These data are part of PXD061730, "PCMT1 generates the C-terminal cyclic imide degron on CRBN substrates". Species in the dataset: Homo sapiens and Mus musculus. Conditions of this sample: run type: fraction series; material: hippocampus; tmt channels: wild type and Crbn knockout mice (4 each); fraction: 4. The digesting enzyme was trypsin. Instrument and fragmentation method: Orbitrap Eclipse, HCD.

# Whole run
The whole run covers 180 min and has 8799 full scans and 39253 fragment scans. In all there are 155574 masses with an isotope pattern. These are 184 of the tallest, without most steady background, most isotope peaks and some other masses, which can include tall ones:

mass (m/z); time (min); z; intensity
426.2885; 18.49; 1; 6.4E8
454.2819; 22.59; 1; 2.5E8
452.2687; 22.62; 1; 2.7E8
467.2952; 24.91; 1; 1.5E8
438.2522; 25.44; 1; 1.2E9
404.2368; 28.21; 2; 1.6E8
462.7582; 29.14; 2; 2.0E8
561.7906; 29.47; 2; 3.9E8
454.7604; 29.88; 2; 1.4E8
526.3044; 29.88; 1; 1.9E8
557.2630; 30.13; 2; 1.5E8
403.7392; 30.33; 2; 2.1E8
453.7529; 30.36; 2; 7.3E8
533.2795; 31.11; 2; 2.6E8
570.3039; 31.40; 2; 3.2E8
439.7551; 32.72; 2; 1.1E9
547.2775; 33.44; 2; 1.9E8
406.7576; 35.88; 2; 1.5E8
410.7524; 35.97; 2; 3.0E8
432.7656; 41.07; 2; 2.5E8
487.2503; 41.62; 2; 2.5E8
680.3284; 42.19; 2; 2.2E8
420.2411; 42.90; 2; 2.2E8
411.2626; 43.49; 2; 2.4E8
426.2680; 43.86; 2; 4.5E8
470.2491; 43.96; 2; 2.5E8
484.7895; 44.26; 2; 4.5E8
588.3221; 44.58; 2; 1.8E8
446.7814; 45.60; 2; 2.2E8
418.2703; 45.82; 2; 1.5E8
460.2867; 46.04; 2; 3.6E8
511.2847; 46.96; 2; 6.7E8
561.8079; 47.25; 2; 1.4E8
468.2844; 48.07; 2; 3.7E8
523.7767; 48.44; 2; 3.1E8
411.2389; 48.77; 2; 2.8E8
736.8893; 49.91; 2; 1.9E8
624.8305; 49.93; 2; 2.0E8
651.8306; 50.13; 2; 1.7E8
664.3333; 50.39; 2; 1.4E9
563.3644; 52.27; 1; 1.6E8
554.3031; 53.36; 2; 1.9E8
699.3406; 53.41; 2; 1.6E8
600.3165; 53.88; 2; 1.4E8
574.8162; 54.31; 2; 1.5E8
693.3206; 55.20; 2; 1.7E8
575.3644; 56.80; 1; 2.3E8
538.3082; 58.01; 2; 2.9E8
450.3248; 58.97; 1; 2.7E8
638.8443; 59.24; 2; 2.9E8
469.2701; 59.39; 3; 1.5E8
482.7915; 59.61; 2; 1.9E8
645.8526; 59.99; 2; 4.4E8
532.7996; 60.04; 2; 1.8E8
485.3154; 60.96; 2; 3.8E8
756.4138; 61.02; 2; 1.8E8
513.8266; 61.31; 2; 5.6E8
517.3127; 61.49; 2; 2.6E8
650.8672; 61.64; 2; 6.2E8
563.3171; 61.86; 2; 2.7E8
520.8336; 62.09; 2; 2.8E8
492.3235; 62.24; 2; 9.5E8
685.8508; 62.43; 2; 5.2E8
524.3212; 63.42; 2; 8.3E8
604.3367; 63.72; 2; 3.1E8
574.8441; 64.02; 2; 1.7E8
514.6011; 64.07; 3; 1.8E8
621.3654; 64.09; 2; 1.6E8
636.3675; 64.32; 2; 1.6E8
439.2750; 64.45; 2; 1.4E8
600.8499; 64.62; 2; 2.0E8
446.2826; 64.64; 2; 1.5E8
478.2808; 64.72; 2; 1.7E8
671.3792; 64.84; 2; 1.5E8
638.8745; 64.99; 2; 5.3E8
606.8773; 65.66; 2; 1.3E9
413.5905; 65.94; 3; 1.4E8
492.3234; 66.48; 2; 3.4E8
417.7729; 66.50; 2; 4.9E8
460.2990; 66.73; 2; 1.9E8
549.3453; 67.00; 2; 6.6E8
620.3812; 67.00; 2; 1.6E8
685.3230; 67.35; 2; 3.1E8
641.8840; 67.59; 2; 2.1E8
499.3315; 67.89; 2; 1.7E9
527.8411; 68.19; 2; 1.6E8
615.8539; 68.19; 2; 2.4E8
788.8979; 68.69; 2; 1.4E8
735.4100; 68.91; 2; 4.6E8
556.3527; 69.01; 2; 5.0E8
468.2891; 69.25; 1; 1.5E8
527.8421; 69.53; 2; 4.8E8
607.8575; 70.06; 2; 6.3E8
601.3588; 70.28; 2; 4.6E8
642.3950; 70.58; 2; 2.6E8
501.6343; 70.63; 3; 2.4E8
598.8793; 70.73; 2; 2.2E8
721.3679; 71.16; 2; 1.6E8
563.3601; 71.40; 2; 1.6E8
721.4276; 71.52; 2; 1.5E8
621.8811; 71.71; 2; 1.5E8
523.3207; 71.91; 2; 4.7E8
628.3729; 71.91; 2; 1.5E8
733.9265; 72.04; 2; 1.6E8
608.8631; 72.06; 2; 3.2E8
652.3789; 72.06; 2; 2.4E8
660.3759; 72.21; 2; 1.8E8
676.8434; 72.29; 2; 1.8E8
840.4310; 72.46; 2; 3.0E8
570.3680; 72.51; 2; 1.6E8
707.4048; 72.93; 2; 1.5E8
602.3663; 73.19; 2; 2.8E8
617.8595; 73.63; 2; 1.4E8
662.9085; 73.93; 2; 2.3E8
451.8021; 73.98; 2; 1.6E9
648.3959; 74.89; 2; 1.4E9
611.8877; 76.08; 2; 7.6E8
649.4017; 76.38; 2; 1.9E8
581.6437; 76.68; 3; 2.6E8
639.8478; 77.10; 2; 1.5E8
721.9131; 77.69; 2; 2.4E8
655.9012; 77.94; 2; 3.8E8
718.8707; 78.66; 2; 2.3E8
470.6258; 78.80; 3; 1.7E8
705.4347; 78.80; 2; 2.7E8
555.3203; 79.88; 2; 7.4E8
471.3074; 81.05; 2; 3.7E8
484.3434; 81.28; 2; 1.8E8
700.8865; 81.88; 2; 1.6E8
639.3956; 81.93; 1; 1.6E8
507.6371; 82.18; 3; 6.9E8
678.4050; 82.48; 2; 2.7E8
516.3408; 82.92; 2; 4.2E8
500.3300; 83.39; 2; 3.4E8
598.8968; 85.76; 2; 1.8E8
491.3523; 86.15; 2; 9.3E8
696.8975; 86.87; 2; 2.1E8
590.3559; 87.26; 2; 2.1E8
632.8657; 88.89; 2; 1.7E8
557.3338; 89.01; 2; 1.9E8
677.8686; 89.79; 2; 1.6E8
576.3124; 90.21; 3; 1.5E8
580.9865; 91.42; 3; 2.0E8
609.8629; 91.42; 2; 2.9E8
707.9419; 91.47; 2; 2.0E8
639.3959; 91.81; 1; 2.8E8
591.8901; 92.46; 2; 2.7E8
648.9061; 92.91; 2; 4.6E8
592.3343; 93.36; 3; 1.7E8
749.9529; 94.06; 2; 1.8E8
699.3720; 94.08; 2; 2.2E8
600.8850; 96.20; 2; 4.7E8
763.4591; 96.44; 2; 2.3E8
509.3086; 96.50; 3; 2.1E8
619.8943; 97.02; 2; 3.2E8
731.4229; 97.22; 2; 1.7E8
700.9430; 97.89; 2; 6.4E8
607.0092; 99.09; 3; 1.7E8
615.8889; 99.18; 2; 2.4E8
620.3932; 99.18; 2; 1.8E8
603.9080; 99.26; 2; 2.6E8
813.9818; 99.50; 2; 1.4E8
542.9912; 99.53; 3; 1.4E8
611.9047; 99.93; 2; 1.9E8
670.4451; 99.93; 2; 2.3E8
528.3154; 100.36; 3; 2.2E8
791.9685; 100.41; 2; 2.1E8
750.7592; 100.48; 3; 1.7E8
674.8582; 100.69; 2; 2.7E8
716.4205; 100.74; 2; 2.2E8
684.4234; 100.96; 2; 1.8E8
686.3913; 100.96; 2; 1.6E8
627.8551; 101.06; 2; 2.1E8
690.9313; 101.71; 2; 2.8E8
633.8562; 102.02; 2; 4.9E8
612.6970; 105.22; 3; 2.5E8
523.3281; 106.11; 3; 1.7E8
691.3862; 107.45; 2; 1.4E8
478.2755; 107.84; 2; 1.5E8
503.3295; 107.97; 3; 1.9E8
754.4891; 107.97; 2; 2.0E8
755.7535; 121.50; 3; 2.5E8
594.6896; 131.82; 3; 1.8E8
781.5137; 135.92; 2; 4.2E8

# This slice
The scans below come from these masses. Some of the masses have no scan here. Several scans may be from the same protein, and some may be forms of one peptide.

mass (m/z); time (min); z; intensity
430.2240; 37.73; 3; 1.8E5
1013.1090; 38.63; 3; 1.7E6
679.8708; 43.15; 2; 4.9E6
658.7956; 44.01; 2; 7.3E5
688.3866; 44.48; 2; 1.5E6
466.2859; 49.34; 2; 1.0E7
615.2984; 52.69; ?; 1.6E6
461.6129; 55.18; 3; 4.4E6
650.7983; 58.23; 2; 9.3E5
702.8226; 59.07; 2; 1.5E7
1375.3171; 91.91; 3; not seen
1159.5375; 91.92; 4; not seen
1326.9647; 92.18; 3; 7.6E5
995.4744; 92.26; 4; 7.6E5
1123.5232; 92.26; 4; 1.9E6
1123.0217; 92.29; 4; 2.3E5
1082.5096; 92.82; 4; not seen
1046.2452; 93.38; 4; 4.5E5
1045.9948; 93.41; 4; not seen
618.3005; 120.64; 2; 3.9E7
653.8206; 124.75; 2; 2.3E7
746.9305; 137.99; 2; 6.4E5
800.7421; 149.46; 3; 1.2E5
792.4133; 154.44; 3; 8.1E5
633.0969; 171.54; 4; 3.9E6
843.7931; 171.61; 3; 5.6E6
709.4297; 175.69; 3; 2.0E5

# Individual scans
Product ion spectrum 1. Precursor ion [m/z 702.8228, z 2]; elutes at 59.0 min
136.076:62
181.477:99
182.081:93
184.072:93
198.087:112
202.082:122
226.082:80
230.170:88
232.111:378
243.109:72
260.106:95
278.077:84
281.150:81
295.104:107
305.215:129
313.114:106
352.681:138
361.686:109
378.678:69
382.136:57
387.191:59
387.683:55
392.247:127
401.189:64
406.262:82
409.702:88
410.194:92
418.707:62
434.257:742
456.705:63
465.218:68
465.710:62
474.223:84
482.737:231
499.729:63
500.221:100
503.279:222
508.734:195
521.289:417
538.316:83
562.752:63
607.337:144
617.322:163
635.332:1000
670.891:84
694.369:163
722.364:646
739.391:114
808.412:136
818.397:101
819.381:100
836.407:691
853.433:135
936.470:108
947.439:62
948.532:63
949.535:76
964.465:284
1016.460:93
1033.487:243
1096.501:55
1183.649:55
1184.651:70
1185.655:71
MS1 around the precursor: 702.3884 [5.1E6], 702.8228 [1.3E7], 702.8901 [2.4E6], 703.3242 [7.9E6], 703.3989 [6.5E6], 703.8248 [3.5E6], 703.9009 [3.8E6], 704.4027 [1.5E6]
Proposed sequence: (+304.21)-ESNSNQC(+57.02)VY
Match probability: 99%
Could also be: -
Interpreted peaks: imm. Y = 136.076; y1 = 182.081; internal-SN-H2O = 184.072; internal-SN = 202.082; internal-C(+57.02)V-CO = 232.111; internal-NQ = 243.109; internal-C(+57.02)V = 260.106; y2 = 281.150; cleaved tag = 305.215; a1 = 406.262; b1 = 434.257; b2-H2O = 503.279; b2 = 521.289; a3 = 607.337; b3-H2O = 617.322; b3 = 635.332; a4 = 694.369; b4 = 722.364; a5 = 808.412; b5-H2O = 818.397; b5-NH3 = 819.381; b5 = 836.407; a6 = 936.470; b6-NH3 = 947.439; b6 = 964.465

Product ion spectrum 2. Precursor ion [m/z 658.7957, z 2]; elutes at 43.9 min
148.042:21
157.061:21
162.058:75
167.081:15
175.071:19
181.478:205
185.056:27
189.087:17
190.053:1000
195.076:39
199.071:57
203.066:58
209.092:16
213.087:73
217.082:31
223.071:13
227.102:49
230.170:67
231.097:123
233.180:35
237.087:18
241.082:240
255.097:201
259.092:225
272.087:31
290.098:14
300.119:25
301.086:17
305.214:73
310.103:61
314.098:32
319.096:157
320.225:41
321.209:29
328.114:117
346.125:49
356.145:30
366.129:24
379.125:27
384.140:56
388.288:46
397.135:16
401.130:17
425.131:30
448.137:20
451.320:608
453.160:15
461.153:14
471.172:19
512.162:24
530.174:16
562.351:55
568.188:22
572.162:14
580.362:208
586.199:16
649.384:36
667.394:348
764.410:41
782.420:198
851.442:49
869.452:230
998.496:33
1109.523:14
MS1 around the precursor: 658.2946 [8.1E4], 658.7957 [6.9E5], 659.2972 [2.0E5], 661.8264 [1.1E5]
Proposed sequence: (+42.01)-M(+15.99)EESDSEK(+304.21)
Match probability: 99%
Could also be: -
Interpreted peaks: a1 = 162.058; internal-SD-CO = 175.071; internal-SD-H2O = 185.056; internal-ES-CO = 189.087; b1 = 190.053; internal-ES-H2O = 199.071; internal-SD = 203.066; internal-ES = 217.082; internal-EE-CO = 231.097; internal-EE-H2O = 241.082; b2-CH4SO = 255.097; internal-EE = 259.092; internal-SDS-H2O = 272.087; internal-SDS = 290.098; b2-H2O = 301.086; cleaved tag = 305.214; b2 = 319.096; internal-EES-H2O = 328.114; internal-EES = 346.125; b3-CH4SO = 384.140; b3 = 448.137; y1 = 451.320; internal-EESD = 461.153; b4-CH4SO = 471.172; y2-H2O = 562.351; y2 = 580.362; b5-CH4SO = 586.199; y3-H2O = 649.384; y3 = 667.394; y4-H2O = 764.410; y4 = 782.420; y5-H2O = 851.442; y5 = 869.452; y6 = 998.496; y7-H2O = 1109.523

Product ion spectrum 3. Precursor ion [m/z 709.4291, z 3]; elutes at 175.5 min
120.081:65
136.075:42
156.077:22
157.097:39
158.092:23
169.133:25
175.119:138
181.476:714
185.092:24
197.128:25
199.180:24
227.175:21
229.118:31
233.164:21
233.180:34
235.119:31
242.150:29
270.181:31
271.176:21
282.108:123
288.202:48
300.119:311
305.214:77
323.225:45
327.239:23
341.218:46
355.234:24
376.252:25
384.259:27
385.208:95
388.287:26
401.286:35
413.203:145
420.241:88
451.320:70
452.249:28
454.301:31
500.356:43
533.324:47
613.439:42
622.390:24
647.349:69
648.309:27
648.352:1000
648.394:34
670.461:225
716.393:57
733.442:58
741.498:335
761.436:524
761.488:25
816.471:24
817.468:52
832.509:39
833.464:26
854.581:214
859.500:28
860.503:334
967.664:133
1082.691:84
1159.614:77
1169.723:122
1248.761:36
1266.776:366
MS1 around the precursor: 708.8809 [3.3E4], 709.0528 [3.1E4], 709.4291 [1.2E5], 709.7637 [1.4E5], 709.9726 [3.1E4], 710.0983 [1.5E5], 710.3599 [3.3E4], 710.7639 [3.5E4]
Proposed sequence: (+304.21)-DLDIVPSDIIAGLVLLR
Match probability: 99%
Could also be: -
Interpreted peaks: internal-PS-CO = 157.097; y1-NH3 = 158.092; internal-VP-CO = 169.133; y1 = 175.119; internal-PS = 185.092; internal-VP = 197.128; internal-II-CO = 199.180; internal-II = 227.175; internal-LD = 229.118; internal-IAG = 242.150; internal-GLV = 270.181; y2-NH3 = 271.176; internal-PSD-H2O = 282.108; y2 = 288.202; internal-PSD = 300.119; cleaved tag = 305.214; internal-AGLV = 341.218; internal-IIAG = 355.234; y3-NH3 = 384.259; y3 = 401.286; internal-PSDI = 413.203; b1 = 420.241; y4 = 500.356; b2 = 533.324; y5 = 613.439; b3 = 648.352; y6 = 670.461; a4 = 733.442; y7 = 741.498; b4 = 761.436; a5 = 832.509; y8 = 854.581; b5 = 860.503; y9 = 967.664; y10 = 1082.691; b8 = 1159.614; y11 = 1169.723; y12-H2O = 1248.761; y12 = 1266.776

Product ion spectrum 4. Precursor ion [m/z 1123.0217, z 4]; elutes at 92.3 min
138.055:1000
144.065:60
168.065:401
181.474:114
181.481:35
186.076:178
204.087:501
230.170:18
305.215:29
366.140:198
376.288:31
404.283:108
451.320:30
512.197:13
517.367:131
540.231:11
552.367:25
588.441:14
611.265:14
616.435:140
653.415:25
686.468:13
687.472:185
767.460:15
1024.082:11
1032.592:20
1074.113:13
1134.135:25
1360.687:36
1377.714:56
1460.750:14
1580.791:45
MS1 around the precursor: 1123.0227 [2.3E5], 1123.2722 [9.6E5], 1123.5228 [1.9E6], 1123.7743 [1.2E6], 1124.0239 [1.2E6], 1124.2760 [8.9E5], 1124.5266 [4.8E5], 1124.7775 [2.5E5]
Proposed sequence: (+304.21)-VLVAPPSEEANTTK(+304.21) carrying about 2425 Da of N-glycan of unsettled composition
Match probability: 90%
Could also be: -
Interpreted peaks: HexNAc fragment = 138.055; HexNAc fragment = 144.065; HexNAc-2H2O = 168.065; HexNAc-H2O = 186.076; HexNAc = 204.087; cleaved tag = 305.215; HexHexNAc = 366.140; a1 = 376.288; b1 = 404.283; y1 = 451.320; HexHexNAcFuc = 512.197; b2 = 517.367; internal-PPSEE = 540.231; y2 = 552.367; a3 = 588.441; internal-PPSEEA = 611.265; b3 = 616.435; y3 = 653.415; b4 = 687.472; y4 = 767.460; Y0 2+ = 1032.592; Y1 2+ = 1134.135; y10-NH3 = 1360.687; y10 = 1377.714

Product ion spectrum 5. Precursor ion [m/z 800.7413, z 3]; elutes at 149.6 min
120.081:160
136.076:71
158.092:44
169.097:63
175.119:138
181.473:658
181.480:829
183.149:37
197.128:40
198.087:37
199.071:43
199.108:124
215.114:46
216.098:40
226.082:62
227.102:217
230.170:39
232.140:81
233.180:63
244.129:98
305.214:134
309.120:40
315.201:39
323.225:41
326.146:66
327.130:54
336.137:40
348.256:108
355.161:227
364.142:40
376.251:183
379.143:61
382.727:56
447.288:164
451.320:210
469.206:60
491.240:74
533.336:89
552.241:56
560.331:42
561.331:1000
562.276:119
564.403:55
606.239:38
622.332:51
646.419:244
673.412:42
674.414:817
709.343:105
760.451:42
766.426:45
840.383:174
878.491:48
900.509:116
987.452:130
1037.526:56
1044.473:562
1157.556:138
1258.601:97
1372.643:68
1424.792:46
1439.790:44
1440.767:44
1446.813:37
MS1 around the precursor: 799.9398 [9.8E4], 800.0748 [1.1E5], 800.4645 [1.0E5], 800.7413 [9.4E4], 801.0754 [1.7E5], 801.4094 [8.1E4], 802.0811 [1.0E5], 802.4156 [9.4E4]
Proposed sequence: (+304.21)-AANIPEQNTIGFMFAC(+57.02)VGR
Match probability: 99%
Could also be: -
Interpreted peaks: imm. F = 120.081; y1-NH3 = 158.092; y1 = 175.119; internal-NT-H2O = 198.087; internal-PE-CO = 199.108; y2-NH3 = 215.114; internal-NT = 216.098; internal-PE = 227.102; y2 = 232.140; cleaved tag = 305.214; internal-GFM = 336.137; a1 = 348.256; internal-PEQ = 355.161; b1 = 376.251; internal-FAC(+57.02) = 379.143; b2 = 447.288; internal-PEQN = 469.206; y4 = 491.240; a3 = 533.336; b3 = 561.331; y5 = 562.276; a4 = 646.419; b4 = 674.414; y6 = 709.343; y7 = 840.383; b6 = 900.509; y8 = 987.452; y9 = 1044.473; y10 = 1157.556; y11 = 1258.601; y12 = 1372.643

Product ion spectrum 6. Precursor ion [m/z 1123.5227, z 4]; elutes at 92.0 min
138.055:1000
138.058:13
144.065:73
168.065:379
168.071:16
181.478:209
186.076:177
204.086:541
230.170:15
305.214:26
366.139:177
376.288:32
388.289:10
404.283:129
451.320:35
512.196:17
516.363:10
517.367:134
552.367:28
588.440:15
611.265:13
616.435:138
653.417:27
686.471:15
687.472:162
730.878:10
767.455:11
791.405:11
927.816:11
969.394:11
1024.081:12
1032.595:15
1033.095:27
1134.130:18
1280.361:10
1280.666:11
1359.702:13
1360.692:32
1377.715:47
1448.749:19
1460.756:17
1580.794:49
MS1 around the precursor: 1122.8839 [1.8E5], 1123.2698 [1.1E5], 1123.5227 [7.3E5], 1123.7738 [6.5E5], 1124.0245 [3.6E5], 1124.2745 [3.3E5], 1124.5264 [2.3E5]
Proposed sequence: (+304.21)-VLVAPPSEEANTTK(+304.21) plus an N-glycan near 2426 Da; its composition is open, taking the precursor as the M+1 isotope peak
Match probability: 90%
Could also be: -
Interpreted peaks: HexNAc fragment = 138.055; HexNAc fragment = 144.065; HexNAc-2H2O = 168.065; HexNAc-H2O = 186.076; HexNAc = 204.086; cleaved tag = 305.214; HexHexNAc = 366.139; a1 = 376.288; b1 = 404.283; y1 = 451.320; HexHexNAcFuc = 512.196; b2 = 517.367; y2 = 552.367; a3 = 588.440; internal-PPSEEA = 611.265; b3 = 616.435; y3 = 653.417; b4 = 687.472; y4 = 767.455; Y0 2+ = 1032.595; Y0 2+ M+1 = 1033.095; Y1 2+ = 1134.130; y9 = 1280.666; y10-H2O = 1359.702; y10-NH3 = 1360.692; y10 = 1377.715; y11 = 1448.749

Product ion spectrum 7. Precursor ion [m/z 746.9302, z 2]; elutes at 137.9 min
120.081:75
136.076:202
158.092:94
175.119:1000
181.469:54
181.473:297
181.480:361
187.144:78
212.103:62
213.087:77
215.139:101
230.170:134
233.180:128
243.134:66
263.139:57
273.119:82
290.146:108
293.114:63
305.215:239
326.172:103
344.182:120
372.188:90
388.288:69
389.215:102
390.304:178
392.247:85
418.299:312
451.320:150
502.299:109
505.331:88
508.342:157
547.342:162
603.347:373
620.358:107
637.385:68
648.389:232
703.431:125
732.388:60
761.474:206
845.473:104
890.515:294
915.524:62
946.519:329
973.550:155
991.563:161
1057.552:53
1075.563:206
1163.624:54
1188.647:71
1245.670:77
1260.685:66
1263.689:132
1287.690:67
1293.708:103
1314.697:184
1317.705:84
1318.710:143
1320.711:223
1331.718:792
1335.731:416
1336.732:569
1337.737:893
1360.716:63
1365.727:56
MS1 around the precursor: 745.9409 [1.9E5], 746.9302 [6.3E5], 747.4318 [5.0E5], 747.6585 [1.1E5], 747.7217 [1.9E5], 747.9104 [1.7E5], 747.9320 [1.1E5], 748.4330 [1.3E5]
Proposed sequence: (+304.21)-LETLETIVDR
Match probability: 99%
Could also be: -
Interpreted peaks: y1-NH3 = 158.092; y1 = 175.119; y2-NH3 = 273.119; y2 = 290.146; cleaved tag = 305.215; internal-ETL-H2O = 326.172; internal-ETL = 344.182; y3-NH3 = 372.188; y3 = 389.215; a1 = 390.304; b1 = 418.299; y4 = 502.299; b2 = 547.342; y5 = 603.347; b3 = 648.389; y6 = 732.388; b4 = 761.474; y7 = 845.473; b5 = 890.515; y8 = 946.519; b6-H2O = 973.550; b6 = 991.563; y9-H2O = 1057.552; y9 = 1075.563

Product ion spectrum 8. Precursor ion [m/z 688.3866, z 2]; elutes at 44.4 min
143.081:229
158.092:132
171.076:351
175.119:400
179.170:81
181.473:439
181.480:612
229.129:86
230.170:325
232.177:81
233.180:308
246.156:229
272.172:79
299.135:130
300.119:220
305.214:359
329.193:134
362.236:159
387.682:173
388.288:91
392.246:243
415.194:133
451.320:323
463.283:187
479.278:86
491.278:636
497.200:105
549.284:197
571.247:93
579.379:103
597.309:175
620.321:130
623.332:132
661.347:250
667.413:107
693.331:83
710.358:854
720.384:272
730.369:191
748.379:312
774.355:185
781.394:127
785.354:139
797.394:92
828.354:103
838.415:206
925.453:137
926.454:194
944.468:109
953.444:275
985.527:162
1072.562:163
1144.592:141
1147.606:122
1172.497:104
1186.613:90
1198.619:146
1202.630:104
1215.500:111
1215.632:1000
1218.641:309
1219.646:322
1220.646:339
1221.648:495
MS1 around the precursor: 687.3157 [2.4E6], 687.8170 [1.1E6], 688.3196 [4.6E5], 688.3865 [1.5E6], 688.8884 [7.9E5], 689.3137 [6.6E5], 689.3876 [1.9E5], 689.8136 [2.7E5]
Proposed sequence: (+304.21)-SSGSSSQK(+304.21)
Match probability: 80%
Could also be: -
Interpreted peaks: cleaved tag = 305.214; b1 = 392.246; y1 = 451.320; b2 = 479.278; y2 = 579.379; b4 = 623.332; b5 = 710.358; b6 = 797.394; b7 = 925.453

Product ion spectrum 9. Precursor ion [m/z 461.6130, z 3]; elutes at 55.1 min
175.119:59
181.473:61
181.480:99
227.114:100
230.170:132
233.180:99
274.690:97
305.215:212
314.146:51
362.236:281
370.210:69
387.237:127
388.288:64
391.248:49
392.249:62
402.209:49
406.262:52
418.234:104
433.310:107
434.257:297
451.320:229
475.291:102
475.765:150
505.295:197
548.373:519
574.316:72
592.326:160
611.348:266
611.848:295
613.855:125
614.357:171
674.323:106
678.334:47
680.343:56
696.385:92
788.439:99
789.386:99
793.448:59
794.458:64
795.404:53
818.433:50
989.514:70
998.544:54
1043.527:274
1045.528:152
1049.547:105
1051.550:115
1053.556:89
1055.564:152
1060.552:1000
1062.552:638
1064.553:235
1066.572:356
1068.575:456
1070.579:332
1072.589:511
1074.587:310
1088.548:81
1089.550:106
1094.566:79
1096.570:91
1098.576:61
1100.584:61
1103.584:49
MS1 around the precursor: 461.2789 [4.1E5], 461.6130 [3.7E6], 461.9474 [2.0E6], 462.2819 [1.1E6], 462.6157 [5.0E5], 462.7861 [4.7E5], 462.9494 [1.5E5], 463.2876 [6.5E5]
Proposed sequence: (+304.21)-EASSRPK(+304.21)
Match probability: 99%
Could also be: -
Interpreted peaks: y2 2+ = 274.690; cleaved tag = 305.215; a1 = 406.262; b5 2+ = 418.234; y1-H2O = 433.310; b1 = 434.257; y1 = 451.320; y6 2+ = 475.291; b2 = 505.295; y2 = 548.373; b3-H2O = 574.316; b3 = 592.326; b5-NH3 = 818.433

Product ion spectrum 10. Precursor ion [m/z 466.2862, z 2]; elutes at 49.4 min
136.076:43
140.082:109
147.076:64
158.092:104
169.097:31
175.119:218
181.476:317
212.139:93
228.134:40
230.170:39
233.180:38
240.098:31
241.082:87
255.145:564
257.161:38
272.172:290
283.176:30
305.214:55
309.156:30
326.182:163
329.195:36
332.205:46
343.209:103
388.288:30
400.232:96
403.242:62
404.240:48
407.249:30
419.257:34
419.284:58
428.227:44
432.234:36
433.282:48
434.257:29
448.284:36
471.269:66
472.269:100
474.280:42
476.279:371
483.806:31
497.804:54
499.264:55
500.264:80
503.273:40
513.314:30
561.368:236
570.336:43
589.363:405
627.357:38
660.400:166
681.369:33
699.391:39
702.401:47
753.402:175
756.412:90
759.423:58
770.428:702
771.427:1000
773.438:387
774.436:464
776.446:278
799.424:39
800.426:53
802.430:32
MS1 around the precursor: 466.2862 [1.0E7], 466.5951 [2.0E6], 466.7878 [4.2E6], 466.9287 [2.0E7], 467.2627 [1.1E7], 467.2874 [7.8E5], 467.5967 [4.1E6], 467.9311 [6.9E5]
Proposed sequence: (+304.21)-GGGIAPR
Match probability: 80%
Could also be: -
Interpreted peaks: y1-NH3 = 158.092; y1 = 175.119; internal-GGI = 228.134; y2-NH3 = 255.145; y5 2+ = 257.161; y2 = 272.172; cleaved tag = 305.214; y3-NH3 = 326.182; y3 = 343.209; b2 = 419.257; a3 = 448.284; b3 = 476.279; y5 = 513.314; a4 = 561.368; y6 = 570.336; b4 = 589.363; b5 = 660.400

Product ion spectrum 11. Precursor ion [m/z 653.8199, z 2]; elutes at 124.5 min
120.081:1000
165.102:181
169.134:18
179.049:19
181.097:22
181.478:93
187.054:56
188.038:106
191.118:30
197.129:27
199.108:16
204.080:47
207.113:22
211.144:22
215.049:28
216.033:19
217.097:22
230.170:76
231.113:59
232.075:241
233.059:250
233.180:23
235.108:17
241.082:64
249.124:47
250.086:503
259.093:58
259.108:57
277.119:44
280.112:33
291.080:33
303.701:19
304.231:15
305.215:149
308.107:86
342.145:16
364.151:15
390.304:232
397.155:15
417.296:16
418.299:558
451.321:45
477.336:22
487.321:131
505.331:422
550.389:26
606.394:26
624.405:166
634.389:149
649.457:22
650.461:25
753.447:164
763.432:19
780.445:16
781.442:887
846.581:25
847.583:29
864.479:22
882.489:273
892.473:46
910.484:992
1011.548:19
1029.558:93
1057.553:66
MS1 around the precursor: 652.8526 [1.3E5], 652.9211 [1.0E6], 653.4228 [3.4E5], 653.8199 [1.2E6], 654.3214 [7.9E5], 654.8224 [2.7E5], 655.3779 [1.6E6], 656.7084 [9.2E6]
Proposed sequence: (+304.21)-ISFEEFC(+57.02)A
Match probability: 95%
Could also be: -
Interpreted peaks: imm. F = 120.081; internal-SF-CO = 207.113; internal-SF-H2O = 217.097; y2-H2O = 232.075; internal-SF = 235.108; internal-EE-H2O = 241.082; internal-FE-CO = 249.124; y2 = 250.086; internal-EE = 259.093; internal-FE-H2O = 259.108; internal-FE = 277.119; internal-FC(+57.02)-CO = 280.112; cleaved tag = 305.215; internal-FC(+57.02) = 308.107; internal-SFE = 364.151; a1 = 390.304; y3 = 397.155; b1 = 418.299; a2 = 477.336; b2-H2O = 487.321; b2 = 505.331; a3 = 624.405; b3-H2O = 634.389; a4 = 753.447; b4-H2O = 763.432; b4 = 781.442; a5 = 882.489; b5-H2O = 892.473; b5 = 910.484; a6 = 1029.558; b6 = 1057.553

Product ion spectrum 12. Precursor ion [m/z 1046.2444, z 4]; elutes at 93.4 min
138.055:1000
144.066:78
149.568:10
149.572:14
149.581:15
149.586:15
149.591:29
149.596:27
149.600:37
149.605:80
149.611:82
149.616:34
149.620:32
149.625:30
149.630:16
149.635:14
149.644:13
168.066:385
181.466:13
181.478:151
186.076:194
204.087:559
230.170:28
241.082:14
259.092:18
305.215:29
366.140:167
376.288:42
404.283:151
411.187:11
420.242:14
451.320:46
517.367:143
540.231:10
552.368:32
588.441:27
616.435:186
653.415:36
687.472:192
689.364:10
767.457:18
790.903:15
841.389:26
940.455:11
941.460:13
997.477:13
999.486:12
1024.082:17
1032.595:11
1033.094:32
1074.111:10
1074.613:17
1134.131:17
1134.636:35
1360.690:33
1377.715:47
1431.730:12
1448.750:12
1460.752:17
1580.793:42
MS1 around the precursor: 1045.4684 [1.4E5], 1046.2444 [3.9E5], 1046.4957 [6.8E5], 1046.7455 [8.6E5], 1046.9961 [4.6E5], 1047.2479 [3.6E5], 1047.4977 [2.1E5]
Proposed sequence: (+304.21)-VLVAPPSEEANTTK(+304.21) plus an N-glycan near 2118 Da; its composition is open
Match probability: 90%
Could also be: -
Interpreted peaks: HexNAc fragment = 138.055; HexNAc fragment = 144.066; HexNAc-2H2O = 168.066; HexNAc-H2O = 186.076; HexNAc = 204.087; internal-EE-H2O = 241.082; internal-EE = 259.092; cleaved tag = 305.215; HexHexNAc = 366.140; a1 = 376.288; b1 = 404.283; internal-PPSE = 411.187; y1 = 451.320; b2 = 517.367; internal-PPSEE = 540.231; y2 = 552.368; a3 = 588.441; b3 = 616.435; y3 = 653.415; b4 = 687.472; y10 2+ = 689.364; y4 = 767.457; Y0 2+ = 1032.595; Y1 2+ = 1134.131; Y1 2+ M+1 = 1134.636; y10-NH3 = 1360.690; y10 = 1377.715; y11-NH3 = 1431.730; y11 = 1448.750

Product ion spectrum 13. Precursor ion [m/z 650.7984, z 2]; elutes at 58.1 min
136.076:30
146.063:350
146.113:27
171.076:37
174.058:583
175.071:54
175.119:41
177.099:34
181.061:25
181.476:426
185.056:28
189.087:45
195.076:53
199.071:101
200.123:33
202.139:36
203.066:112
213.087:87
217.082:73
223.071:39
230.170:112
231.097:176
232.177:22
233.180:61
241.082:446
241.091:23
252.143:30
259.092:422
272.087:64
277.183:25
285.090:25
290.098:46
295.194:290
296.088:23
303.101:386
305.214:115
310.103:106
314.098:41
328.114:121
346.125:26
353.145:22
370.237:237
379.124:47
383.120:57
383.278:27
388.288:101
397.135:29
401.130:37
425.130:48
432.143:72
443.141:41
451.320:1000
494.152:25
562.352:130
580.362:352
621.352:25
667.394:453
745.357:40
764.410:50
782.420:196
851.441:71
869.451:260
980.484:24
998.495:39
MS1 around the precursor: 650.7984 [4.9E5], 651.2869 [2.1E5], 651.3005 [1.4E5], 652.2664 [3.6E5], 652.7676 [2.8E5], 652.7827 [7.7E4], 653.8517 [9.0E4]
Against scan 2, this peptide measures about 15.99 Da lighter. Shared peaks include that scan's y1, y2, y3, y4, y5 and y6. Moved by the same mass: that scan's b1 to 174.058, b2 to 303.101, b3 to 432.143.
Proposed sequence: (+42.01)-MEESDSEK(+304.21)
Match probability: 99%
Could also be: -
Interpreted peaks: a1 = 146.063; b1 = 174.058; internal-SD-CO = 175.071; internal-SD-H2O = 185.056; internal-ES-CO = 189.087; internal-ES-H2O = 199.071; internal-SD = 203.066; internal-ES = 217.082; internal-EE-CO = 231.097; internal-EE-H2O = 241.082; internal-EE = 259.092; internal-SDS-H2O = 272.087; b2-H2O = 285.090; internal-SDS = 290.098; b2 = 303.101; cleaved tag = 305.214; internal-EES-H2O = 328.114; internal-EES = 346.125; b3 = 432.143; y1 = 451.320; y2-H2O = 562.352; y2 = 580.362; y3 = 667.394; y4-H2O = 764.410; y4 = 782.420; y5-H2O = 851.441; y5 = 869.451; y6-H2O = 980.484; y6 = 998.495

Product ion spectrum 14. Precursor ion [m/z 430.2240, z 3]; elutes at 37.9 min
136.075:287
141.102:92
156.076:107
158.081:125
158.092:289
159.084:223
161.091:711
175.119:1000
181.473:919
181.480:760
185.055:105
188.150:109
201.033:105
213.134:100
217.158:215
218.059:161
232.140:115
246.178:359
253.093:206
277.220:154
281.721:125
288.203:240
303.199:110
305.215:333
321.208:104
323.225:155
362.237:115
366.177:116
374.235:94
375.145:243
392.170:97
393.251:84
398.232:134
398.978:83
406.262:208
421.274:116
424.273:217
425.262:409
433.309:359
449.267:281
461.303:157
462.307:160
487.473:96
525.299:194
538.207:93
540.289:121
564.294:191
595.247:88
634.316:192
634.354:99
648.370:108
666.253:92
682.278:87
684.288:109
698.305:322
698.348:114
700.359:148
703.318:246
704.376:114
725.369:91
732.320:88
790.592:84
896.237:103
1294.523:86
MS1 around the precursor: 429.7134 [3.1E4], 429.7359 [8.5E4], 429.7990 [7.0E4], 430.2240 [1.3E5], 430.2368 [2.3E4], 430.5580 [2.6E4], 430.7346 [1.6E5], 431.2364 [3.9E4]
Proposed sequence: (+304.21)-GSDGQDHIR
Match probability: 99%
Could also be: -
Interpreted peaks: y1-NH3 = 158.092; y1 = 175.119; y3 2+ = 213.134; y2 = 288.203; cleaved tag = 305.215; b1 = 362.237; internal-DHI = 366.177; a2 = 421.274; y3 = 425.262; b2 = 449.267; y4 = 540.289; b3 = 564.294; y6 = 725.369

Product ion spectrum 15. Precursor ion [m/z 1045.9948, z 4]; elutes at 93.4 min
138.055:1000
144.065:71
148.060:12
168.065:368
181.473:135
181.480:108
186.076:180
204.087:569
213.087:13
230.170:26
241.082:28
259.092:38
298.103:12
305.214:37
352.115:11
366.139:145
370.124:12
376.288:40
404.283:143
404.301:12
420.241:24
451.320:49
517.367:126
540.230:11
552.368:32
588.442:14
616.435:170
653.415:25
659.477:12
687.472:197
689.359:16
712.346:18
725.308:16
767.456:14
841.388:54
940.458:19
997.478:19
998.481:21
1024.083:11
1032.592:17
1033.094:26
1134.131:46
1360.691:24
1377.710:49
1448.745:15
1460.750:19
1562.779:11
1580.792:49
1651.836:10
Proposed sequence: (+304.21)-VLVAPPSEEANTTK(+304.21) plus an N-glycan near 2117 Da; its composition is open
Match probability: 90%
Could also be: -
Interpreted peaks: HexNAc fragment = 138.055; HexNAc fragment = 144.065; HexNAc-2H2O = 168.065; HexNAc-H2O = 186.076; HexNAc = 204.087; internal-EE-H2O = 241.082; internal-EE = 259.092; cleaved tag = 305.214; HexHexNAc = 366.139; a1 = 376.288; b1 = 404.283; y1 = 451.320; b2 = 517.367; internal-PPSEE = 540.230; y2 = 552.368; a3 = 588.442; b3 = 616.435; y3 = 653.415; a4 = 659.477; b4 = 687.472; y10 2+ = 689.359; y4 = 767.456; Y0 2+ = 1032.592; Y0 2+ M+1 = 1033.094; Y1 2+ = 1134.131; y10-NH3 = 1360.691; y10 = 1377.710; y11 = 1448.745

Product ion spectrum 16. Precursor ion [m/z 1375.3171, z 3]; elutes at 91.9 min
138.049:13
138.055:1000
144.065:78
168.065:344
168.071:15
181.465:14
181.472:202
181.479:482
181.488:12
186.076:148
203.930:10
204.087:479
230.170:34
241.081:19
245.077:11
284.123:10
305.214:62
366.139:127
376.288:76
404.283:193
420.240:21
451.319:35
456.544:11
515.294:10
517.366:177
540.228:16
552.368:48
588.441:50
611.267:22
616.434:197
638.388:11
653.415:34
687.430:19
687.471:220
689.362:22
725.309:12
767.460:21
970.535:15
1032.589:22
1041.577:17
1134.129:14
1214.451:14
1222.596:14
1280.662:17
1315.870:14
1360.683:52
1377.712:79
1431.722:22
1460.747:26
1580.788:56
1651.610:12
Proposed sequence: (+304.21)-VLVAPPSEEANTTK(+304.21), glycosylated (about 2060 Da of glycan, composition uncertain)
Match probability: 90%
Could also be: -
Interpreted peaks: HexNAc fragment = 138.055; HexNAc fragment = 144.065; HexNAc-2H2O = 168.065; HexNAc-H2O = 186.076; HexNAc = 204.087; cleaved tag = 305.214; HexHexNAc = 366.139; a1 = 376.288; b1 = 404.283; y1 = 451.319; b2 = 517.366; internal-PPSEE = 540.228; y2 = 552.368; a3 = 588.441; internal-PPSEEA = 611.267; b3 = 616.434; y3 = 653.415; b4 = 687.471; y10 2+ = 689.362; y4 = 767.460; Y0 2+ = 1032.589; Y1 2+ = 1134.129; y9 = 1280.662; y10-NH3 = 1360.683; y10 = 1377.712; y11-NH3 = 1431.722

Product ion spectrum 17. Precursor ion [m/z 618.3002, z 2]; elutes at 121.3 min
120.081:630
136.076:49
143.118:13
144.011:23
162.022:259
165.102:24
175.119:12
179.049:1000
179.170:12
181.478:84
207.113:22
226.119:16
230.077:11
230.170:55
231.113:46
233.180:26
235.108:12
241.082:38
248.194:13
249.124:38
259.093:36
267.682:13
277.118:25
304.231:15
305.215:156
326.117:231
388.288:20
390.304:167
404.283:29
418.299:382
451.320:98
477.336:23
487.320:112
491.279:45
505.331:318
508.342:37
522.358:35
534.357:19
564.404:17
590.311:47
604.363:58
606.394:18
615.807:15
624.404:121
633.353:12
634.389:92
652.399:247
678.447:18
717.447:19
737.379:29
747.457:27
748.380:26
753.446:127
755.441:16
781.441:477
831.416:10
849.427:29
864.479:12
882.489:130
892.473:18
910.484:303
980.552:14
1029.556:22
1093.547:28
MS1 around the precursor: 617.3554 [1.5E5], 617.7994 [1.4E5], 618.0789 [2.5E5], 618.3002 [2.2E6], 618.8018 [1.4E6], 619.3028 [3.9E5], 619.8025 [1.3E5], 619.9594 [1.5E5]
Compared with scan 11, the neutral mass is about 71.04 Da lighter. Recurring here: that scan's b1, b2, b4 and b5. Moved by the same mass: scan 11's y2 to 179.049 (y1 here), y3 to 326.117 (y2 here).
Proposed sequence: (+304.21)-ISFEEFC(+57.02)
Match probability: 98%
Could also be: -
Interpreted peaks: imm. F = 120.081; y1 = 179.049; internal-SF-CO = 207.113; internal-SF = 235.108; internal-EE-H2O = 241.082; internal-FE-CO = 249.124; internal-EE = 259.093; internal-FE = 277.118; cleaved tag = 305.215; y2 = 326.117; a1 = 390.304; b1 = 418.299; a2 = 477.336; b2-H2O = 487.320; b2 = 505.331; a3 = 624.404; b3-H2O = 634.389; b3 = 652.399; a4 = 753.446; b4 = 781.441; a5 = 882.489; b5-H2O = 892.473; b5 = 910.484

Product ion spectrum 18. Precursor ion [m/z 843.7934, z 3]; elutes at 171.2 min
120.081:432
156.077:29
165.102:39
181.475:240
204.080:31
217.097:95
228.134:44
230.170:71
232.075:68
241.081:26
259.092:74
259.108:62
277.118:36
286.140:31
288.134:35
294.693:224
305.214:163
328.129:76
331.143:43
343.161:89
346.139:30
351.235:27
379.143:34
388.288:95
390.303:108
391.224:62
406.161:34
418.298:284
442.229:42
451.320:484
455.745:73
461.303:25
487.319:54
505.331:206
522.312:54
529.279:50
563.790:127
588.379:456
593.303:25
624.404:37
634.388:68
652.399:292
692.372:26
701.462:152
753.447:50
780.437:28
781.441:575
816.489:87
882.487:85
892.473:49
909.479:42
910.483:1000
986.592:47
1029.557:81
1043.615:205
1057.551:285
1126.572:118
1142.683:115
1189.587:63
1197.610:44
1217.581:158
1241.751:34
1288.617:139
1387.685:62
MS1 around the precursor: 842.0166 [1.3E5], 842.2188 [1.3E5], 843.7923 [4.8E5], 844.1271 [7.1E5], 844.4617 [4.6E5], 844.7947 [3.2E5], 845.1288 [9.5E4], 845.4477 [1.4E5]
Relative to scan 11, the neutral mass is about 1222.73 Da heavier. The peaks in common include scan 11's b1, b2, b4, b5 and b6.
Proposed sequence: (+304.21)-ISFEEFC(+57.02)AVVGGLDIHK(+304.21)
Match probability: 99%
Could also be: -
Interpreted peaks: imm. F = 120.081; internal-C(+57.02)A-CO = 204.080; internal-GGL = 228.134; internal-C(+57.02)A = 232.075; internal-EE-H2O = 241.081; internal-EE = 259.092; internal-FE-H2O = 259.108; internal-FE = 277.118; internal-GLD = 286.140; y2 2+ = 294.693; cleaved tag = 305.214; internal-C(+57.02)AV = 331.143; internal-GGLD = 343.161; y3 2+ = 351.235; internal-FC(+57.02)A = 379.143; a1 = 390.303; internal-FEE = 406.161; b1 = 418.298; y1 = 451.320; b2-H2O = 487.319; b2 = 505.331; y7 2+ = 522.312; y2 = 588.379; a3 = 624.404; b3-H2O = 634.388; b3 = 652.399; y3 = 701.462; a4 = 753.447; b4 = 781.441; y4 = 816.489; a5 = 882.487; b5-H2O = 892.473; b5 = 910.483; y6 = 986.592; a6 = 1029.557; y7 = 1043.615; b6 = 1057.551; y8 = 1142.683; a7 = 1189.587; b7 = 1217.581; y9 = 1241.751; b8 = 1288.617; b9 = 1387.685

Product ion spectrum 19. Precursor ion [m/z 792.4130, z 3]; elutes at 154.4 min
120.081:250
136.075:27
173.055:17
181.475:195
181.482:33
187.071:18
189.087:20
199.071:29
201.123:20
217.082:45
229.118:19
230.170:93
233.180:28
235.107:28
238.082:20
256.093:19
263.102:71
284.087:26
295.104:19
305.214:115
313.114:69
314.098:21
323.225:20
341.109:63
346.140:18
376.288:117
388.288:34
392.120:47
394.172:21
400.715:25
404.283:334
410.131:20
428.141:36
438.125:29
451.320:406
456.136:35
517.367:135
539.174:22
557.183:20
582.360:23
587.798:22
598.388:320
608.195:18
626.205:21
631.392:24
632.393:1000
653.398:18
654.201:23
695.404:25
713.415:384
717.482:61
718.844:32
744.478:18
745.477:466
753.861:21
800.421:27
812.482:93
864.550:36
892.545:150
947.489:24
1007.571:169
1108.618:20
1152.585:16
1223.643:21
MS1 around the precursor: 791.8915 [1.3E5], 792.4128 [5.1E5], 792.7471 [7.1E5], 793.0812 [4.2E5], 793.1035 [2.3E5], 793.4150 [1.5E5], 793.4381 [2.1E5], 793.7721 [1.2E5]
Proposed sequence: (+304.21)-VIDIFDTDGN(-17.03)GEVDFK(+304.21)
Match probability: 70%
Could also be: -
Interpreted peaks: imm. F = 120.081; internal-DG = 173.055; internal-GE = 187.071; internal-DT-CO = 189.087; internal-DT-H2O = 199.071; internal-ID-CO = 201.123; internal-DT = 217.082; internal-ID = 229.118; internal-FD-CO = 235.107; internal-FD = 263.102; internal-N(-17.03)GE = 284.087; cleaved tag = 305.214; internal-GN(-17.03)GE = 341.109; a1 = 376.288; b1 = 404.283; y1 = 451.320; b2 = 517.367; y2 = 598.388; b3 = 632.393; y3-H2O = 695.404; y3 = 713.415; a4 = 717.482; b4 = 745.477; y4 = 812.482; a5 = 864.550; b5 = 892.545; b6 = 1007.571; b7 = 1108.618; y8 = 1152.585; b8 = 1223.643

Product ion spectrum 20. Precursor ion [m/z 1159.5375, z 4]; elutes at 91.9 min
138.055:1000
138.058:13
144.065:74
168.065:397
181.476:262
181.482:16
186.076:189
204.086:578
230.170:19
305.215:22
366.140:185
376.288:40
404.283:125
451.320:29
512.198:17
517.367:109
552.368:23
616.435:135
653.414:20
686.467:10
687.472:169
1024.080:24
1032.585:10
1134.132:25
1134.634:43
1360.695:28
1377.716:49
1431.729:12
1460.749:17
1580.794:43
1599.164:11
Proposed sequence: unassigned

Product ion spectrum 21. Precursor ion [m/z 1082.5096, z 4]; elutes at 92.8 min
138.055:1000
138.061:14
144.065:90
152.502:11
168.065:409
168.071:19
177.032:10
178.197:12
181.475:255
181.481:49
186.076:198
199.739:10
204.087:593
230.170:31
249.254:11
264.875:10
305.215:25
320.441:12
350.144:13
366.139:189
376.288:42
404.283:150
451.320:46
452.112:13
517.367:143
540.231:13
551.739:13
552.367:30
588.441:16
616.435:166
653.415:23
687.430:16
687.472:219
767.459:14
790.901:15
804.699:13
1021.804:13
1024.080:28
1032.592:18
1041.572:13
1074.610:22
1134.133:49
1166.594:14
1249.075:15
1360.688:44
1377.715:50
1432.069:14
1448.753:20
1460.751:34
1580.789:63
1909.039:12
Proposed sequence: (+304.21)-VLVAPPSEEANTTK(+304.21) carrying about 2263 Da of N-glycan of unsettled composition
Match probability: 90%
Could also be: -
Interpreted peaks: HexNAc fragment = 138.055; HexNAc fragment = 144.065; HexNAc-2H2O = 168.065; HexNAc-H2O = 186.076; HexNAc = 204.087; cleaved tag = 305.215; HexHexNAc = 366.139; a1 = 376.288; b1 = 404.283; y1 = 451.320; b2 = 517.367; internal-PPSEE = 540.231; y2 = 552.367; a3 = 588.441; b3 = 616.435; y3 = 653.415; b4 = 687.472; y4 = 767.459; Y0 2+ = 1032.592; Y1 2+ = 1134.133; y8-NH3 = 1166.594; y10-NH3 = 1360.688; y10 = 1377.715; y11 = 1448.753

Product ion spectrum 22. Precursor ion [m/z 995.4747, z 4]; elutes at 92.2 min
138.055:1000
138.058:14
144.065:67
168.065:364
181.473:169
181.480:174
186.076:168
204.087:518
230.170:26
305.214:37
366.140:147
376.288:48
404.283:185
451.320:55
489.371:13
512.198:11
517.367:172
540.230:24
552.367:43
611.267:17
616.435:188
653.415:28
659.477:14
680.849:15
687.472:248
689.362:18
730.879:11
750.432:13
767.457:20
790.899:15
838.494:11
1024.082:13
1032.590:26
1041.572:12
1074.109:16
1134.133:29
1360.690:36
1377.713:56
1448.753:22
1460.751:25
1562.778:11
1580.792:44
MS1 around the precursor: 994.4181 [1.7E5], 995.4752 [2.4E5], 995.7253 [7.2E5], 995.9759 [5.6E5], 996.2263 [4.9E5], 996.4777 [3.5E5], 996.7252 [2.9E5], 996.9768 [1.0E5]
Proposed sequence: (+304.21)-VLVAPPSEEANTTK(+304.21), glycosylated (about 1915 Da of glycan, composition uncertain)
Match probability: 90%
Could also be: -
Interpreted peaks: HexNAc fragment = 138.055; HexNAc fragment = 144.065; HexNAc-2H2O = 168.065; HexNAc-H2O = 186.076; HexNAc = 204.087; cleaved tag = 305.214; HexHexNAc = 366.140; a1 = 376.288; b1 = 404.283; y1 = 451.320; a2 = 489.371; HexHexNAcFuc = 512.198; b2 = 517.367; internal-PPSEE = 540.230; y2 = 552.367; internal-PPSEEA = 611.267; b3 = 616.435; y3 = 653.415; a4 = 659.477; y10-NH3 2+ = 680.849; b4 = 687.472; y10 2+ = 689.362; y4-NH3 = 750.432; y4 = 767.457; y5 = 838.494; Y0 2+ = 1032.590; Y1 2+ = 1134.133; y10-NH3 = 1360.690; y10 = 1377.713; y11 = 1448.753

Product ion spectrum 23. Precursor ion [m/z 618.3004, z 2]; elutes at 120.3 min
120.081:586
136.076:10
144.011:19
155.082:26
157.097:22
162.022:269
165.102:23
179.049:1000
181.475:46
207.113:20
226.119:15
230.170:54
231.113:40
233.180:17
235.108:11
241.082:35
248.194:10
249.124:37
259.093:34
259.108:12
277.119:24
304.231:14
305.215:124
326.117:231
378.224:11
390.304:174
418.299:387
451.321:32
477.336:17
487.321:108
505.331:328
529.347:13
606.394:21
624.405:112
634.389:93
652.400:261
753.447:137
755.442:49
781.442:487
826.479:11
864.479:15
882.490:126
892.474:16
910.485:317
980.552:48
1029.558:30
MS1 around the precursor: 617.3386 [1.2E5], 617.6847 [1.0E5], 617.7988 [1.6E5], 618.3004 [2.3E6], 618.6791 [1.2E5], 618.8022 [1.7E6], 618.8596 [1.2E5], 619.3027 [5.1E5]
Same precursor as scan 17. Shared peaks include that scan's b1, b2, b3, b4, b5, y1 and y2.
Proposed sequence: (+304.21)-ISFEEFC(+57.02)
Match probability: 99%
Could also be: -
Interpreted peaks: imm. F = 120.081; y1 = 179.049; internal-SF-CO = 207.113; internal-SF = 235.108; internal-EE-H2O = 241.082; internal-FE-CO = 249.124; internal-EE = 259.093; internal-FE-H2O = 259.108; internal-FE = 277.119; cleaved tag = 305.215; y2 = 326.117; a1 = 390.304; b1 = 418.299; a2 = 477.336; b2-H2O = 487.321; b2 = 505.331; a3 = 624.405; b3-H2O = 634.389; b3 = 652.400; a4 = 753.447; b4 = 781.442; a5 = 882.490; b5-H2O = 892.474; b5 = 910.485

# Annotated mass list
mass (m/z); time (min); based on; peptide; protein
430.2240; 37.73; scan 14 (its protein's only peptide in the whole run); (+304.21)-GSDGQDHIR; Kif3c (rests on one peptide)
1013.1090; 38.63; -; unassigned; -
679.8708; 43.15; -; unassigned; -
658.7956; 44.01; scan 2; (+42.01)-M(+15.99)EESDSEK(+304.21); Rragb
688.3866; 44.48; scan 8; (+304.21)-SSGSSSQK(+304.21) (uncertain); Camsap2, if the peptide is right
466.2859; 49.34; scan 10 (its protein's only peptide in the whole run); (+304.21)-GGGIAPR (uncertain); Csdc2, if the peptide is right (rests on one peptide)
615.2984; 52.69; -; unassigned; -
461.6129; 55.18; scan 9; (+304.21)-EASSRPK(+304.21); Sh3gl1 (or a close relative)
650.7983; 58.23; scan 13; (+42.01)-MEESDSEK(+304.21); Rragb
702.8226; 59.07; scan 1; (+304.21)-ESNSNQC(+57.02)VY; Slc1a2
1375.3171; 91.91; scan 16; (+304.21)-VLVAPPSEEANTTK(+304.21) plus an N-glycan near 2060 Da; its composition is open; Slc1a2
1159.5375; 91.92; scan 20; unassigned; -
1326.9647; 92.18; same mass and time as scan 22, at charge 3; (+304.21)-VLVAPPSEEANTTK(+304.21), glycosylated (about 1915 Da of glycan, composition uncertain); Slc1a2
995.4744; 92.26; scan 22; (+304.21)-VLVAPPSEEANTTK(+304.21), glycosylated (about 1915 Da of glycan, composition uncertain); Slc1a2
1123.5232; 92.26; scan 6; (+304.21)-VLVAPPSEEANTTK(+304.21) plus an N-glycan near 2426 Da; its composition is open, taking the precursor as the M+1 isotope peak; Slc1a2
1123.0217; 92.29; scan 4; (+304.21)-VLVAPPSEEANTTK(+304.21) carrying about 2425 Da of N-glycan of unsettled composition; Slc1a2
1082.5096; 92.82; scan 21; (+304.21)-VLVAPPSEEANTTK(+304.21), glycosylated (about 2263 Da of glycan, composition uncertain); Slc1a2
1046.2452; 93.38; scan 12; (+304.21)-VLVAPPSEEANTTK(+304.21) plus an N-glycan near 2118 Da; its composition is open; Slc1a2
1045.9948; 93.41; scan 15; (+304.21)-VLVAPPSEEANTTK(+304.21) carrying about 2117 Da of N-glycan of unsettled composition; Slc1a2
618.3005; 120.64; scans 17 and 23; (+304.21)-ISFEEFC(+57.02); Ppp3r1
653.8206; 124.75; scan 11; (+304.21)-ISFEEFC(+57.02)A; Ppp3r1
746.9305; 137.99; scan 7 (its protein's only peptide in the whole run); (+304.21)-LETLETIVDR; Prkag2 (rests on one peptide)
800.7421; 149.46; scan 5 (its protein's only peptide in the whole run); (+304.21)-AANIPEQNTIGFMFAC(+57.02)VGR; Fbxo22 (rests on one peptide)
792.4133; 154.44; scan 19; (+304.21)-VIDIFDTDGN(-17.03)GEVDFK(+304.21) (uncertain); Ppp3r1, if the peptide is right
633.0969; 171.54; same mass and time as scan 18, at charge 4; (+304.21)-ISFEEFC(+57.02)AVVGGLDIHK(+304.21); Ppp3r1
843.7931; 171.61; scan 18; (+304.21)-ISFEEFC(+57.02)AVVGGLDIHK(+304.21); Ppp3r1
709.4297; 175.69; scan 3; (+304.21)-DLDIVPSDIIAGLVLLR; Dagla

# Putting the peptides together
- Scans 1, 4, 6, 12, 15, 16, 21 and 22: 2 peptides of Excitatory amino acid transporter 2 (Slc1a2, P43006). These scans cover residues 195-208 and 529-537 of its 572 residues.
- Scans 11, 17, 18 and 23: 3 peptides of Calcineurin subunit B type 1 (Ppp3r1, Q63810). These scans cover residues 148-164 of its 170 residues. Scan 19 may belong here too.